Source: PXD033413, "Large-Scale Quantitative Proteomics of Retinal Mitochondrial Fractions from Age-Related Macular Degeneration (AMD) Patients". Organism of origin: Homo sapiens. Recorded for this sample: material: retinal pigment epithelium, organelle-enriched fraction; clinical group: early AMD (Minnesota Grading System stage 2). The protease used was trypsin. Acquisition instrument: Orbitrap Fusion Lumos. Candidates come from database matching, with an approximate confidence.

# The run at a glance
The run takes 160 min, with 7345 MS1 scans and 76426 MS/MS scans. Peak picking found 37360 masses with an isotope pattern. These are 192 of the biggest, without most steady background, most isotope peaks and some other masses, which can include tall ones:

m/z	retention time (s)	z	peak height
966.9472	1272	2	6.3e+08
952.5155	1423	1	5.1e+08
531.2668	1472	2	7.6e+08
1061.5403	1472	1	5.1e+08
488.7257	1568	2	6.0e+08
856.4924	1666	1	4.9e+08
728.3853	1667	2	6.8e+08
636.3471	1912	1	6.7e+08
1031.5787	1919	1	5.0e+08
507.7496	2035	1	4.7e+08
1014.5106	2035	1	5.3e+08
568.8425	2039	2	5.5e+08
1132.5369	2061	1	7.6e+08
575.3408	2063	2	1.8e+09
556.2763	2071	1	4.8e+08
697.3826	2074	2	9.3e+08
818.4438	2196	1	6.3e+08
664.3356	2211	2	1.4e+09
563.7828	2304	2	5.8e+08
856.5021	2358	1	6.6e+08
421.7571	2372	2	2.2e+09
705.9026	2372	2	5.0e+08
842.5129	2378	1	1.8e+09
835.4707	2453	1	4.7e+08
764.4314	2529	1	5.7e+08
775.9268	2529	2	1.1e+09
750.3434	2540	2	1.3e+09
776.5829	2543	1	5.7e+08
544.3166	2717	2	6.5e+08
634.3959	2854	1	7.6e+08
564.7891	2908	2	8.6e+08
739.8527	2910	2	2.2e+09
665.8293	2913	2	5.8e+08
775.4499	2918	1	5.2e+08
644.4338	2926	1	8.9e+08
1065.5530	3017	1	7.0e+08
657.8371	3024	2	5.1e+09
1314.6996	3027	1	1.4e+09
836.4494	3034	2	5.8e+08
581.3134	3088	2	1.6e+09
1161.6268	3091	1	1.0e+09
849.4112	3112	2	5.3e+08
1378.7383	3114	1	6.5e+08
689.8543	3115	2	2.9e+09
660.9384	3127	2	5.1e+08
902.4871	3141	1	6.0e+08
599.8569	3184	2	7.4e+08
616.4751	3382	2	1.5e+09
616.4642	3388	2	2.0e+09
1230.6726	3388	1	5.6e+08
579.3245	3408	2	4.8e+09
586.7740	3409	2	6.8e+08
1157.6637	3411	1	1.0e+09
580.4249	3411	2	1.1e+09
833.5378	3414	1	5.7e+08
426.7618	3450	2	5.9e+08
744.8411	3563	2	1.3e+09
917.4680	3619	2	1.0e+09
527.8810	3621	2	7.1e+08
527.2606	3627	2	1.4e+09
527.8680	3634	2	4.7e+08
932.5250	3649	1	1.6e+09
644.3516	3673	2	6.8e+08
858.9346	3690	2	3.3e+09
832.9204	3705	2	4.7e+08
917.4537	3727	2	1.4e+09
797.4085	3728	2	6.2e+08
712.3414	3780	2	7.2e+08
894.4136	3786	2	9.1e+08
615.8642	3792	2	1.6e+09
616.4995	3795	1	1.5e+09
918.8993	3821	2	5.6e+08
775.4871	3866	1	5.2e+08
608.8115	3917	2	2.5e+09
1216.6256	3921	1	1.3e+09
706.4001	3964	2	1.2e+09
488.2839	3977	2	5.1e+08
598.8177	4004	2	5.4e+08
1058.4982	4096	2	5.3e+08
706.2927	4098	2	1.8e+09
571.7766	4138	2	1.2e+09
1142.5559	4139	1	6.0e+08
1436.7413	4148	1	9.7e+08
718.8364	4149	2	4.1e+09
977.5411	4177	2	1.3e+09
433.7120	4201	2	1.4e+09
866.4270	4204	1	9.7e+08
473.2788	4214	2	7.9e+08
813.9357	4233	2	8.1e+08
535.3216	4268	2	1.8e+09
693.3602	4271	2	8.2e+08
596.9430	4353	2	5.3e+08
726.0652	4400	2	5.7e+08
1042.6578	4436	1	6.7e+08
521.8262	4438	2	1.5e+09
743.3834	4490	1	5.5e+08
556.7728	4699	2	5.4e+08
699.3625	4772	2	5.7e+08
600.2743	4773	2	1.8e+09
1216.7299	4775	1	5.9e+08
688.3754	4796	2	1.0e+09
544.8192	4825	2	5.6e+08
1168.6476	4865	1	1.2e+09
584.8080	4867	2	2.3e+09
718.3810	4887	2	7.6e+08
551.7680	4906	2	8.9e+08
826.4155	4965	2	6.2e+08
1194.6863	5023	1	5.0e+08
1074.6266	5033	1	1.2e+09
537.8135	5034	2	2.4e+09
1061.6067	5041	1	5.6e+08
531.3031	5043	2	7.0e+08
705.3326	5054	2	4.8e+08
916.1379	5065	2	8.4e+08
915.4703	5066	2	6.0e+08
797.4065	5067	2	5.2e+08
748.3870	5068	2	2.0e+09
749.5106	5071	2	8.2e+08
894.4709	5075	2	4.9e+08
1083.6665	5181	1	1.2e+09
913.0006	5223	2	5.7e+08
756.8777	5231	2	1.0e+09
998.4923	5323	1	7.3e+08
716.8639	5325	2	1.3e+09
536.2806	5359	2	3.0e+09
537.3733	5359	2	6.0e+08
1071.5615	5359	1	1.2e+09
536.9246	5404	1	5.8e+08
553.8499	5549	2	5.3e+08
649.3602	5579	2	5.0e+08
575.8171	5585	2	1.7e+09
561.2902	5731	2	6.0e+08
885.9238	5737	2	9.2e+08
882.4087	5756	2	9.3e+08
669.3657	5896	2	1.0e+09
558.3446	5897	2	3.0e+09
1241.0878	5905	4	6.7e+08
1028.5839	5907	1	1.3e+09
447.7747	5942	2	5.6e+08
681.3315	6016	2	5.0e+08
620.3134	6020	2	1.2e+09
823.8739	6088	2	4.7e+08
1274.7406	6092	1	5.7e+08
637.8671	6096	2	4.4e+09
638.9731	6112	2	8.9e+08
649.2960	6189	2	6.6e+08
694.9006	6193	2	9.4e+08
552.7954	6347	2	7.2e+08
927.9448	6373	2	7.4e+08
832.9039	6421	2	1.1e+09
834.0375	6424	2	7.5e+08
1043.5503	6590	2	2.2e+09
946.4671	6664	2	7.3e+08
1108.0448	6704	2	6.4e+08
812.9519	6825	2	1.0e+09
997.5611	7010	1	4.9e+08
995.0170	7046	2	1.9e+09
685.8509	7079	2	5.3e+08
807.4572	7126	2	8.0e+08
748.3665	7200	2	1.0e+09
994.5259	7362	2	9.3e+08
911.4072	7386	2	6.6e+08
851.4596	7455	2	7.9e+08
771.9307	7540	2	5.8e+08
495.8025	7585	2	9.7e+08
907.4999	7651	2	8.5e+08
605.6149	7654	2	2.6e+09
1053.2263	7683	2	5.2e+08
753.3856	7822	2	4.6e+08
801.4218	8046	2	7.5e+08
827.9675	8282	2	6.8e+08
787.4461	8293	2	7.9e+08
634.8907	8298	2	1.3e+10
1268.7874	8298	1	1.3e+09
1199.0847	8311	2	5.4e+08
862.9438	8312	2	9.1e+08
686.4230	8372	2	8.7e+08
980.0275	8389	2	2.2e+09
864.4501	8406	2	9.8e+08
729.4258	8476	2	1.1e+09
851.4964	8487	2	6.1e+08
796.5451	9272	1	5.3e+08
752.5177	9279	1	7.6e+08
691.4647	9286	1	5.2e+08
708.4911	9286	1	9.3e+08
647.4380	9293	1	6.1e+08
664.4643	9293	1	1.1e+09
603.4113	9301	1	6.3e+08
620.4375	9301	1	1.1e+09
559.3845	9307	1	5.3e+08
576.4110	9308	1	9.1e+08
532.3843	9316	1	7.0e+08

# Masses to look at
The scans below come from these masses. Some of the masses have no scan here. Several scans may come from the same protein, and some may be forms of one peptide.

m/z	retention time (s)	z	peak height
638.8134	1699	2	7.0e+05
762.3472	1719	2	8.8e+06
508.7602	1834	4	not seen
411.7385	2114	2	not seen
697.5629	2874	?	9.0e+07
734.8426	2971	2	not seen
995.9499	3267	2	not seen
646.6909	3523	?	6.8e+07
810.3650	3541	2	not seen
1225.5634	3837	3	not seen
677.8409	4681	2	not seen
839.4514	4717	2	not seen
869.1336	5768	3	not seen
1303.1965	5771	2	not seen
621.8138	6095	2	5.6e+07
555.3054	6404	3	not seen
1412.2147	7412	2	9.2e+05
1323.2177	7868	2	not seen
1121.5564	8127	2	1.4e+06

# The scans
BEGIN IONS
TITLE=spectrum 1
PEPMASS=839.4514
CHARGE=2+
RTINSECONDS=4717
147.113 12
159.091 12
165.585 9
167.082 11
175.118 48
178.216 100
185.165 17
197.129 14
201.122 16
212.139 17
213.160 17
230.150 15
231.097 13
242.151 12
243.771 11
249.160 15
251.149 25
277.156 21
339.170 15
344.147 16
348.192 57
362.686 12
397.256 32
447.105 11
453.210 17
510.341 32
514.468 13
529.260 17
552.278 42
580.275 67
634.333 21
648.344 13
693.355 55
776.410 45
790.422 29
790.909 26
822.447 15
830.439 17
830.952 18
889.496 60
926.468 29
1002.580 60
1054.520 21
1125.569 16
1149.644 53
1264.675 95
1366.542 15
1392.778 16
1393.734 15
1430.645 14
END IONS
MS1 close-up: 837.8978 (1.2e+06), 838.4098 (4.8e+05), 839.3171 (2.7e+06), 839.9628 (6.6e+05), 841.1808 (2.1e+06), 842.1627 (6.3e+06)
Candidate: PSTKDFLLQQTMLR (very strong)
Matched peaks:
1264.675  y10
1002.580  y8
889.496  y7
1149.644  y9
175.118  y1
776.410  y6
830.952  p-NH3^2
830.439  p-H2O^2
529.260  b5
1392.778  y11
648.344  y5
167.082  b2-H2O

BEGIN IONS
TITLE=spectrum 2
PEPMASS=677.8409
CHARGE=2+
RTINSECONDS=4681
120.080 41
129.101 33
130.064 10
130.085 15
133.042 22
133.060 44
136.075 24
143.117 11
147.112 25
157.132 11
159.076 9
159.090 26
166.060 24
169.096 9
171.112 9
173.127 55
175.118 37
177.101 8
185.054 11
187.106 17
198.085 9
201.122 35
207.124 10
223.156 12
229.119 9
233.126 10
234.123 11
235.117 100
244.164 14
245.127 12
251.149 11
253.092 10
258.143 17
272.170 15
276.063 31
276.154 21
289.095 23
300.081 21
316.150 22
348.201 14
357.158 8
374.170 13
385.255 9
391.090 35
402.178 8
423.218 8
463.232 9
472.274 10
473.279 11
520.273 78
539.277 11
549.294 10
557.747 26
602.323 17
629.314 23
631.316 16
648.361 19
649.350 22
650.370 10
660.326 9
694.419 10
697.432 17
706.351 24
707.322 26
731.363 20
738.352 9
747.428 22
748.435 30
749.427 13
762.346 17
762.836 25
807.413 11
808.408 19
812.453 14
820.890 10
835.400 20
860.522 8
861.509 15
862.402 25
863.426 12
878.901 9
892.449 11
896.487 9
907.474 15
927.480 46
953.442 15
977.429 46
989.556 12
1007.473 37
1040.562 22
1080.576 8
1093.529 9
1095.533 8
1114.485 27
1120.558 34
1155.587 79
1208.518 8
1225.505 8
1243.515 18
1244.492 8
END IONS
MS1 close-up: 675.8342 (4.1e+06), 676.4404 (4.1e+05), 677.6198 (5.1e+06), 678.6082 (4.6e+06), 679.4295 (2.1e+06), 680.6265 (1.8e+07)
Candidate: PHIDSVWPFEK (very strong)
Matched peaks:
235.117  b2
520.273  y4
120.080  imm(F)
1007.473  y8
1120.558  y9
129.101  y1-H2O
159.090  imm(W)
147.112  y1
706.351  y5
629.314  y10^2
316.150  int IDS
276.154  y2
835.400  b7
258.143  y2-H2O
631.316  b6-H2O
130.085  y1-NH3
348.201  b3
374.170  int PFE
807.413  a7
892.449  y7
207.124  a2
423.218  y3

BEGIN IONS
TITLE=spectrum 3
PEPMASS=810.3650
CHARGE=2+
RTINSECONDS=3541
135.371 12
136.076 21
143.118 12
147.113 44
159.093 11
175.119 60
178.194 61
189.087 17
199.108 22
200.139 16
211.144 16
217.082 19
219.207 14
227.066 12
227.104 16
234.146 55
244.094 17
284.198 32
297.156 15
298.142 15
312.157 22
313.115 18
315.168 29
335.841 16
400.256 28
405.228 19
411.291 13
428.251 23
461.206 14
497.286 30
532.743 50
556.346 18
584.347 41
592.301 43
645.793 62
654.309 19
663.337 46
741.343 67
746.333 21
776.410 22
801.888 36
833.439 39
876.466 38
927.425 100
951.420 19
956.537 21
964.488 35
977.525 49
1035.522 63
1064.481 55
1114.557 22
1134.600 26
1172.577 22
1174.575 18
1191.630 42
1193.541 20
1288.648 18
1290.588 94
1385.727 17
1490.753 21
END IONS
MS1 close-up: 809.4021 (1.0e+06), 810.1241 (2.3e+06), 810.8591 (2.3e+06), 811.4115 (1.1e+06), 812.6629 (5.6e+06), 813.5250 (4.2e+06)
Candidate: DTLPEHWSYGVC(cam)R (very strong)
Matched peaks:
927.425  y7
1290.588  y10
741.343  y6
645.793  y10^2
175.119  y1
1064.481  y8
532.743  y8^2
312.157  b3-H2O
136.076  imm(Y)
1193.541  y9
654.309  y5
217.082  b2
189.087  a2
159.093  imm(W)
Apparently also in the isolation window: KADIGVAMGIAGSDVSK (2+, m/z 809.93): y1 147.113, b2 200.139, y2 234.146, b3 315.168, b4 428.251, b6 584.347, y6 592.301, y7 663.337, y9 833.439, b10 956.537, y10 964.488, y11 1035.522, b15 1385.727

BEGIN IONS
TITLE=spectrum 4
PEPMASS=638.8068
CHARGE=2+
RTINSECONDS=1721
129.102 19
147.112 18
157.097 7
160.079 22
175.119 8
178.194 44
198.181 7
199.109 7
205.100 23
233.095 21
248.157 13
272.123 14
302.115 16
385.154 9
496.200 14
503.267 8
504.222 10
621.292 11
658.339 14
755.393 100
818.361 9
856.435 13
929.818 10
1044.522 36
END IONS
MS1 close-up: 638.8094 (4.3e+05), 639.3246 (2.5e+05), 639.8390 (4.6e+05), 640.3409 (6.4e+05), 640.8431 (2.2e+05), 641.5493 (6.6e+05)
Candidate: MTSTTPPGEDIK (strong)
Matched peaks:
755.393  y7
1044.522  y10
205.100  a2
233.095  b2
129.102  y1-H2O
147.112  y1
302.115  b3-H2O
496.200  int PPGED
658.339  y6
856.435  y8
199.109  int TP

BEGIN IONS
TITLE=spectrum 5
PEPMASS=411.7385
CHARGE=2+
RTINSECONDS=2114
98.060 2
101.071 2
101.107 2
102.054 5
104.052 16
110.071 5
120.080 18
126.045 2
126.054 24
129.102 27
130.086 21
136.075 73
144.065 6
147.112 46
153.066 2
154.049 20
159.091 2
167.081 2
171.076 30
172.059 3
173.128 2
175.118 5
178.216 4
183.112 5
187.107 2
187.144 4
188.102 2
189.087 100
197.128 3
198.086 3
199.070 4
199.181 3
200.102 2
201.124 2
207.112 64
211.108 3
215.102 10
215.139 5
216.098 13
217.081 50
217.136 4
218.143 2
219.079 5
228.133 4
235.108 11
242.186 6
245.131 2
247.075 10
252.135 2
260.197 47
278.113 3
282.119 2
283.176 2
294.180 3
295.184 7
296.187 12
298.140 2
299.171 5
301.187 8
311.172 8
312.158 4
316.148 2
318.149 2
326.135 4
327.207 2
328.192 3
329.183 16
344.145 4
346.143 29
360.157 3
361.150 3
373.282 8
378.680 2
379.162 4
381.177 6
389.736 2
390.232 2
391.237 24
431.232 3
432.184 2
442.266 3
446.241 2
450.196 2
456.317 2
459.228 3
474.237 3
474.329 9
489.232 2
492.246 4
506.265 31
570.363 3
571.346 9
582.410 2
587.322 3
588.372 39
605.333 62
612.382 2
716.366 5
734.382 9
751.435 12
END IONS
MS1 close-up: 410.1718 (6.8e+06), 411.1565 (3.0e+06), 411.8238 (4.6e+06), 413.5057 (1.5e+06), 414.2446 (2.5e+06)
Candidate: AYNTLIK (very strong)
Matched peaks:
136.075  imm(Y)
207.112  a2
260.197  y2
147.112  y1
588.372  y5
129.102  y1-H2O
130.086  y1-NH3
329.183  int NTL
751.435  y6
235.108  b2
571.346  y5-NH3
474.329  y4
311.172  int NTL-H2O
373.282  y3
242.186  y2-H2O
379.162  int YNT
492.246  int YNTL
442.266  int NTLI
361.150  int YNT-H2O
570.363  y5-H2O
432.184  b4-H2O
456.317  y4-H2O
101.107  imm(K)
450.196  b4

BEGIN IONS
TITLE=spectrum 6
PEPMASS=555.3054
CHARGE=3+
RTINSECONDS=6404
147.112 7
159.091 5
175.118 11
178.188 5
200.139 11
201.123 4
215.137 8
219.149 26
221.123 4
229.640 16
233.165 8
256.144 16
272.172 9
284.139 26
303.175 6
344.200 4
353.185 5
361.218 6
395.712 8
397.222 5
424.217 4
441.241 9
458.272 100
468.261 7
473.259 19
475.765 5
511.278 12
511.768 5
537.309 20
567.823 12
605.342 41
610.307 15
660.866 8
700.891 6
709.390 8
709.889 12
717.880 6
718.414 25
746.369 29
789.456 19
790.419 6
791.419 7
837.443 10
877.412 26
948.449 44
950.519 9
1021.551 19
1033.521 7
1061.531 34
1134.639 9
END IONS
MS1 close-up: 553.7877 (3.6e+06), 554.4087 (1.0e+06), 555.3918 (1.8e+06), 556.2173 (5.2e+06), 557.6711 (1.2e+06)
Candidate: FVPWIALNLSHNPR (very strong)
Matched peaks:
219.149  a2
1021.551  y9
473.259  y12^3
610.307  y5
709.889  y12^2+i
567.823  y10^2
511.278  y9^2
175.118  y1
837.443  y7
272.172  y2
1134.639  y10
950.519  y8
660.866  y11^2
709.390  y12^2
468.261  int PWIA
159.091  imm(W)
397.222  int PWI
475.765  y8^2
344.200  b3
Apparently also in the isolation window: KPLEDYMALFPSVR (3+, m/z 555.96): y3 361.218, y4 458.272, y5 605.342, b6 746.369, b7 877.412, b8 948.449, b9 1061.531

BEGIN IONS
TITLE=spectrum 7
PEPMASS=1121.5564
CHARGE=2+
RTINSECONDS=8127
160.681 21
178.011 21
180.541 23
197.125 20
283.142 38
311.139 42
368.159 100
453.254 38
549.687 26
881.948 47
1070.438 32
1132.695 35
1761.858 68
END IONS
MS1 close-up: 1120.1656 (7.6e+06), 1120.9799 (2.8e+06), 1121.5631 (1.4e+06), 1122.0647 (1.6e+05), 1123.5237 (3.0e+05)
Candidate: FYGIPVTGVLDEETKEWMK (weak)
Matched peaks:
368.159  b3
1761.858  y15
311.139  b2
283.142  a2

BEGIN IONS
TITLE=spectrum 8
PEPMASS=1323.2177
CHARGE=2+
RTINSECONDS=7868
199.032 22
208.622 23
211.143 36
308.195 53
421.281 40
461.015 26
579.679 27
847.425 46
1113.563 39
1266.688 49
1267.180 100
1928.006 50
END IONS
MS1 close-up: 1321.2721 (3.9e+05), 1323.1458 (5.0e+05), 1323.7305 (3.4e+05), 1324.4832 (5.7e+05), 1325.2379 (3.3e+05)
Candidate: LPPLPVTPGMEGAGVVIAVGEGVSDRK (weak)
Matched peaks:
1267.180  y26^2+i
308.195  b3
1928.006  y20
1266.688  y26^2
847.425  y8
421.281  b4
211.143  b2

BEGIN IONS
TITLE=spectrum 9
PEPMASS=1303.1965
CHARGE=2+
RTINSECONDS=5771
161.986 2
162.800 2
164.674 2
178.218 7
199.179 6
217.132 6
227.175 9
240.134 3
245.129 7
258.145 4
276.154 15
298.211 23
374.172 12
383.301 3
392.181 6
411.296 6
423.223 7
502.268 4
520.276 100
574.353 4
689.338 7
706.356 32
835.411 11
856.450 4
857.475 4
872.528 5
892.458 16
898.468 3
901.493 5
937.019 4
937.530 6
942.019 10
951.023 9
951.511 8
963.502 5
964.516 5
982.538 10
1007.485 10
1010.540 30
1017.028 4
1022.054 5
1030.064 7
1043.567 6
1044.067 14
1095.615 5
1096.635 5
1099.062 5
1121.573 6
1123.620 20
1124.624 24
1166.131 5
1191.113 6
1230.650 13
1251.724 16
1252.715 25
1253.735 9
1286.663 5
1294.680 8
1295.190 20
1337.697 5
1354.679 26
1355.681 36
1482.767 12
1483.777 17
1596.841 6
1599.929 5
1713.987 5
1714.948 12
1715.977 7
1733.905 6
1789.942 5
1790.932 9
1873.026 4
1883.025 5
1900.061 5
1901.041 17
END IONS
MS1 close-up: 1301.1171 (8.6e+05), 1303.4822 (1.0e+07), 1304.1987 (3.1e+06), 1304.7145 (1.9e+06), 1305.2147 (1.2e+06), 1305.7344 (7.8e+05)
Relative to scan 2, this peptide measures about 1250.71 Da heavier. Shared peaks include scan 2's y2, y3, y4, y5, y7 and y8.
Candidate: LLALYNQGHIKPHIDSVWPFEK (very strong)
Matched peaks:
520.276  y4
1355.681  y11+i
706.356  y5
1010.540  b9
1354.679  y11
1124.624  b10+i
298.211  b3
1123.620  b10
1295.190  p-NH3^2+i
1483.777  y12+i
892.458  y7
1251.724  b11
276.154  y2
1044.067  b18^2+i
374.172  int PFE
1482.767  y12
1007.485  y8
942.019  b17-NH3^2
1790.932  y15+i
227.175  b2
1294.680  p-NH3^2
423.223  y3
689.338  y5-NH3
245.129  int PF
199.179  a2
411.296  b4
217.132  int PF-CO
1043.567  b18^2
1900.061  b17
1789.942  y15
1883.025  b17-NH3
258.145  y2-H2O
502.268  y4-H2O
856.450  b8-NH3
857.475  b15^2
574.353  b5
383.301  a4

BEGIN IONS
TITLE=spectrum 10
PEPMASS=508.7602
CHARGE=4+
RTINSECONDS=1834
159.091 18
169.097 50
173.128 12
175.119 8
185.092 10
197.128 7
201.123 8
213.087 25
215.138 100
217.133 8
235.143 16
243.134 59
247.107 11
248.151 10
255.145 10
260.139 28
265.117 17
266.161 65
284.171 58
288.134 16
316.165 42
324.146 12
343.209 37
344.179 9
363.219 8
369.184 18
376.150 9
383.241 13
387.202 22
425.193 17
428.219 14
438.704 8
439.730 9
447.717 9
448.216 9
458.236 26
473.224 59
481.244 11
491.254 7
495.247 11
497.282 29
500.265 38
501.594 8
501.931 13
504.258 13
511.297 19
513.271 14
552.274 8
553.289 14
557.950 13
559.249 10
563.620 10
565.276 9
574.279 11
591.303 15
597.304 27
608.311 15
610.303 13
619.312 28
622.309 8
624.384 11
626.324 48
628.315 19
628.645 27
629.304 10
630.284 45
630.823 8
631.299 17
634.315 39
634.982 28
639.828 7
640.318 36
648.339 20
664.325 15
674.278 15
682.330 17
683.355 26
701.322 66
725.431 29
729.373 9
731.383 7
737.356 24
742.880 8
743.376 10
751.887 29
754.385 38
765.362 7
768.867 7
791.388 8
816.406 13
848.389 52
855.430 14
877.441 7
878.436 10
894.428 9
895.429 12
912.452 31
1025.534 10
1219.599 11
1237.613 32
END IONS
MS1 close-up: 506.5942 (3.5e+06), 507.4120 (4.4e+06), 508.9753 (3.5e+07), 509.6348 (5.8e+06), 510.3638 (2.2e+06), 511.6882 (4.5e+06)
Candidate: IETWHKPDLGTQENVHK (very strong)
Matched peaks:
215.138  a2
266.161  y2-H2O
243.134  b2
284.171  y2
626.324  y5
754.385  y6
640.318  y16^3
1237.613  y11
912.452  y8
497.282  y4
751.887  y13^2
260.139  int TW-CO
619.312  y11^2
597.304  y15^3
683.355  y12^2
213.087  int PD
737.356  y6-NH3
369.184  y6-NH3^2
159.091  imm(W)
425.193  int TWH
288.134  int TW
608.311  y5-H2O
855.430  y7
428.219  y7^2
553.289  int TWHK
513.271  y9^2
383.241  y3
501.931  y13^3+i
610.303  y11-H2O^2
324.146  int WH
895.429  y8-NH3
1219.599  y11-H2O
495.247  b8-H2O^2
185.092  int PD-CO
1025.534  y9
629.304  b16^3
743.376  y13-NH3^2
563.620  y14^3
448.216  y8-NH3^2
344.179  b3
501.594  y13^3
742.880  y13-H2O^2
630.823  b11-H2O^2
552.274  b9-NH3^2
639.828  b11^2

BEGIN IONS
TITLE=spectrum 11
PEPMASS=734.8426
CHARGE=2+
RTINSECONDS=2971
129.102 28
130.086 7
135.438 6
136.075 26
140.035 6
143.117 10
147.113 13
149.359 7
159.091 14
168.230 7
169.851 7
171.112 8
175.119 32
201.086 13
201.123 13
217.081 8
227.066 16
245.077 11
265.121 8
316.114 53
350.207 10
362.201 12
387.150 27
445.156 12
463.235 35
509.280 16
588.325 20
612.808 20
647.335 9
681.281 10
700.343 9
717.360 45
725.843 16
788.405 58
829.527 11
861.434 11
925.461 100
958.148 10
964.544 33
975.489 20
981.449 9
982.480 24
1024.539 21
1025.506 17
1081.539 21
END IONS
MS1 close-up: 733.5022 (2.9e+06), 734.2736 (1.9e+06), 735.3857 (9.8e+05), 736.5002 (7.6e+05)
Candidate: EDAEVHAENWLR (very strong)
Matched peaks:
925.461  y7
788.405  y6
316.114  b3
717.360  y5
463.235  y7^2
175.119  y1
1024.539  y8
612.808  y10^2
588.325  y4
227.066  b2-H2O
725.843  p-H2O^2
159.091  imm(W)
201.086  int AE
445.156  b4
245.077  b2
681.281  b6
700.343  y5-NH3
217.081  a2

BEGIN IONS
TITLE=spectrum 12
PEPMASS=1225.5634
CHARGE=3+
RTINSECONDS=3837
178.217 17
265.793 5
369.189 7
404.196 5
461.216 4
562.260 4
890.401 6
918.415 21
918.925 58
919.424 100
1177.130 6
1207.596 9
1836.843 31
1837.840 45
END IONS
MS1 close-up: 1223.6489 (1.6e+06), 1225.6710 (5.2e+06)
Candidate: unknown

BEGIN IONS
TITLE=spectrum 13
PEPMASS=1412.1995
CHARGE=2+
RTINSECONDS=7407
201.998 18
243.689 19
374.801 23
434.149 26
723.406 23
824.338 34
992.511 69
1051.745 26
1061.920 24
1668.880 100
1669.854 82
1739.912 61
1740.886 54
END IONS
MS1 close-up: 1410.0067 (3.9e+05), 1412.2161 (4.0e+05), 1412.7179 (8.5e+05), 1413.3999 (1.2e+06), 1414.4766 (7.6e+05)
Candidate: VQC(cam)C(cam)LYFIAPSGHGLKPLDIEFMK (weak)
Matched peaks:
1668.880  y15
992.511  y8
1739.912  y16
824.338  b6

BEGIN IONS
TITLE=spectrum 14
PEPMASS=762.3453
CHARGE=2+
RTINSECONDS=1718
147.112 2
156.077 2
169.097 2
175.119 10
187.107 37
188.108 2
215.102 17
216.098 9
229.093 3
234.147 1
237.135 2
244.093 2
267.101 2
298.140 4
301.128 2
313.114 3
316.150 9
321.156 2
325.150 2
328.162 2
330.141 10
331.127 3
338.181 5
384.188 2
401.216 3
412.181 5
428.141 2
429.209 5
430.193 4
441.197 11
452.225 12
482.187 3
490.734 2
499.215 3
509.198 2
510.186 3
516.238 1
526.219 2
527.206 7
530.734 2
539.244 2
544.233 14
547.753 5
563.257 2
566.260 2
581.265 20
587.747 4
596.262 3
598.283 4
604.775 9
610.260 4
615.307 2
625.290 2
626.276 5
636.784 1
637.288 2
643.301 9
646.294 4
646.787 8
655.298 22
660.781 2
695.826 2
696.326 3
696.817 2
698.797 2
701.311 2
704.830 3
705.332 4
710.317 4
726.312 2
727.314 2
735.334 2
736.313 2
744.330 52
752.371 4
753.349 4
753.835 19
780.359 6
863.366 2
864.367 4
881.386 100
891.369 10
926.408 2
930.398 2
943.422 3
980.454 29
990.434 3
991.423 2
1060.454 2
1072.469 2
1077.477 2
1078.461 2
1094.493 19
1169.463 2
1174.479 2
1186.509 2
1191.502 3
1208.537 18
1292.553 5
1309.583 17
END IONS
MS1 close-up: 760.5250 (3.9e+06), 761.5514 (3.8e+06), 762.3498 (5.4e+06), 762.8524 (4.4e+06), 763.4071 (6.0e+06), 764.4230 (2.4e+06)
Candidate: DVTNNVHYENYR (very strong)
Matched peaks:
881.386  y6
744.330  y5
187.107  a2
980.454  y7
655.298  y10^2
581.265  y4
1094.493  y8
753.835  p-NH3^2
1208.537  y9
215.102  b2
1309.583  y10
544.233  b5
452.225  y3
441.197  y6^2
330.141  int TNN
175.119  y1
216.098  int TN
643.301  b6
316.150  b3
604.775  y9^2
646.787  y10-NH3^2
527.206  b5-NH3
780.359  b7
429.209  int VTNN
412.181  b4-H2O
1292.553  y10-NH3
547.753  y8^2
338.181  y2
626.276  b6-NH3
705.332  y11^2+i
864.367  y6-NH3
753.349  p-H2O^2
430.193  b4
752.371  a7
298.140  b3-H2O
646.294  y10-H2O^2
943.422  b8
596.262  y9-NH3^2
229.093  int NN
1191.502  y9-NH3
704.830  y11^2
696.326  y11-NH3^2
539.244  y8-NH3^2
1077.477  y8-NH3
1186.509  b10
237.135  int VH
625.290  b6-H2O
695.826  y11-H2O^2
1072.469  b9
926.408  b8-NH3
328.162  int NNV
321.156  y2-NH3
863.366  y6-H2O
244.093  int EN
615.307  a6
490.734  y7^2
301.128  int HY
726.312  y5-H2O
563.257  y4-H2O
526.219  b5-H2O
516.238  a5

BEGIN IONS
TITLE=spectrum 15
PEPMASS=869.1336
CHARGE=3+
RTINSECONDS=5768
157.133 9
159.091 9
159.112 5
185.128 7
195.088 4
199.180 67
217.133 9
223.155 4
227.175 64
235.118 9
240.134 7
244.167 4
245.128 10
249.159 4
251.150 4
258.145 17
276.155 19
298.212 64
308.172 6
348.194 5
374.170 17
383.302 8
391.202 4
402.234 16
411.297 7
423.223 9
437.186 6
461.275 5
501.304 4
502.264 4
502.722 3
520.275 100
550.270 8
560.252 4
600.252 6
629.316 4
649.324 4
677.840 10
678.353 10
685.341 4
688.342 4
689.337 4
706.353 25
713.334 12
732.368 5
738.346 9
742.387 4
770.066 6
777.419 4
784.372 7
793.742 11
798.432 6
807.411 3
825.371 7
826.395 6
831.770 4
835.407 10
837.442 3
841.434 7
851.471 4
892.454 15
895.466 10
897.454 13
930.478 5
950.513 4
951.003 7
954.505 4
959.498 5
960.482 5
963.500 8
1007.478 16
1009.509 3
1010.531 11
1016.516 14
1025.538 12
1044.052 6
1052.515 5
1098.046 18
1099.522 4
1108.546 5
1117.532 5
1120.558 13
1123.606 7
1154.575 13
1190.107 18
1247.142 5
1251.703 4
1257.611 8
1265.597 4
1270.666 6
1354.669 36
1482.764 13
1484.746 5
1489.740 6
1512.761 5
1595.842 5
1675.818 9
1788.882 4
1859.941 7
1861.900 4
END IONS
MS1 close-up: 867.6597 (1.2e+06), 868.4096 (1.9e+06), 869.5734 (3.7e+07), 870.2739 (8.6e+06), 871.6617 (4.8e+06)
Same neutral mass as scan 9, in a different charge state and at about the same time. Shared peaks include scan 9's y2, y3, y4, y5, y7, y8, y11 and y12.
Candidate: LLALYNQGHIKPHIDSVWPFEK (very strong)
Matched peaks:
520.275  y4
199.180  a2
227.175  b2
298.212  b3
1354.669  y11
706.353  y5
276.155  y2
1098.046  y18^2
1190.107  y20^2
374.170  int PFE
258.145  y2-H2O
1007.478  y8
892.454  y7
1016.516  y17^2
1120.558  y9
1482.764  y12
1154.575  y19^2
1010.531  b9
793.742  y20^3
677.840  y11^2
245.128  int PF
895.466  y15^2
217.133  int PF-CO
159.091  imm(W)
157.133  int LA-CO
235.118  int PH
423.223  y3
383.302  a4
1257.611  y10
951.003  y16-NH3^2
1123.606  b10
411.297  b4
185.128  int LA
308.172  int GHI
798.432  y13^2
437.186  int NQGH
770.066  y19^3
959.498  y16^2
461.275  int LALY
1595.842  y13
1251.703  b11
502.264  y4-H2O
251.150  int HI
688.342  y5-H2O
649.324  int PHIDSV
689.337  y5-NH3
195.088  int GH
629.316  y10^2
950.513  b17^2
223.155  int HI-CO

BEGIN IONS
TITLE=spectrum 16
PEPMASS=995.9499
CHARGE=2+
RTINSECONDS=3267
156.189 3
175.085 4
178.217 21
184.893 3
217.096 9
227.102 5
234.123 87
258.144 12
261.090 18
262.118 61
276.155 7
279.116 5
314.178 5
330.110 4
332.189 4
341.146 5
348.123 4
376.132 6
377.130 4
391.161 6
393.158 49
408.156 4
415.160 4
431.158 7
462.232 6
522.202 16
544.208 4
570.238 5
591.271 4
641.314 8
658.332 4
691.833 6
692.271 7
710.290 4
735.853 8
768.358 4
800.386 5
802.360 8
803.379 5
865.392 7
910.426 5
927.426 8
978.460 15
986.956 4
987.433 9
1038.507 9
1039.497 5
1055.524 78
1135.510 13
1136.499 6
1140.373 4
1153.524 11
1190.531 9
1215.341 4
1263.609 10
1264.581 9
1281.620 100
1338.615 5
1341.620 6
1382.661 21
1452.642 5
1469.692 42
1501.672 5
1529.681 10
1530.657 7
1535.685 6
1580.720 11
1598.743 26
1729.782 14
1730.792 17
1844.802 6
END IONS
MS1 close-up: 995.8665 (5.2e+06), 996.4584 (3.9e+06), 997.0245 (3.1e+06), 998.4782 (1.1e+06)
Candidate: NFMESTPEPRPNEWEK (very strong)
Matched peaks:
1281.620  y10
234.123  a2
1055.524  y8
262.118  b2
393.158  b3
1469.692  y12
1598.743  y13
1382.661  y11
261.090  int ME
1730.792  y14+i
522.202  b4
1729.782  y14
258.144  y2-H2O
1580.720  y13-H2O
1529.681  b13
1263.609  y10-H2O
1264.581  y10-NH3
987.433  p-NH3^2
1038.507  y8-NH3
802.360  y6
641.314  y10^2
865.392  y14^2
692.271  b6-H2O
276.155  y2
462.232  y3
1844.802  b15
376.132  b3-NH3
691.833  y11^2
1501.672  a13
227.102  int PE
341.146  int PNE
279.116  int FM
591.271  y4
348.123  int MES
710.290  b6
986.956  p-H2O^2
330.110  int MES-H2O
408.156  int FME

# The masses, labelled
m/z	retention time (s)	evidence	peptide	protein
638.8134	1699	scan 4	MTSTTPPGEDIK	DOCK5
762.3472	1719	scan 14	DVTNNVHYENYR	SEPTIN7
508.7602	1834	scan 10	IETWHKPDLGTQENVHK	PITPNA
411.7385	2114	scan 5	AYNTLIK	CRAT
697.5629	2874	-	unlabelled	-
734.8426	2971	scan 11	EDAEVHAENWLR	MMP15
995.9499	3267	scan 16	NFMESTPEPRPNEWEK	EPB41L2
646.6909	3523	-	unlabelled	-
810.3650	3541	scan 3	DTLPEHWSYGVC(cam)R	PLEKHA7
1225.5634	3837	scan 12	unlabelled	-
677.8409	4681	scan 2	PHIDSVWPFEK	VAT1
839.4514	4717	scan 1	PSTKDFLLQQTMLR	GLO1
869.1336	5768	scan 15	LLALYNQGHIKPHIDSVWPFEK	VAT1
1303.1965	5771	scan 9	LLALYNQGHIKPHIDSVWPFEK	VAT1
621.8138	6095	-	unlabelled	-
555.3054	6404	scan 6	FVPWIALNLSHNPR	SETD9
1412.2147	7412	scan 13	VQC(cam)C(cam)LYFIAPSGHGLKPLDIEFMK (uncertain)	SEPTIN7, if the peptide is right
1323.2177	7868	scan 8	LPPLPVTPGMEGAGVVIAVGEGVSDRK (uncertain)	VAT1, if the peptide is right
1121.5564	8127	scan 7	FYGIPVTGVLDEETKEWMK (uncertain)	MMP15, if the peptide is right

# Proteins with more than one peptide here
- Scans 2, 9 and 15: 2 peptides of Synaptic vesicle membrane protein VAT-1 homolog (VAT1, Q99536). These scans cover residues 345-366 of its 393 residues. Scan 8 may belong here too.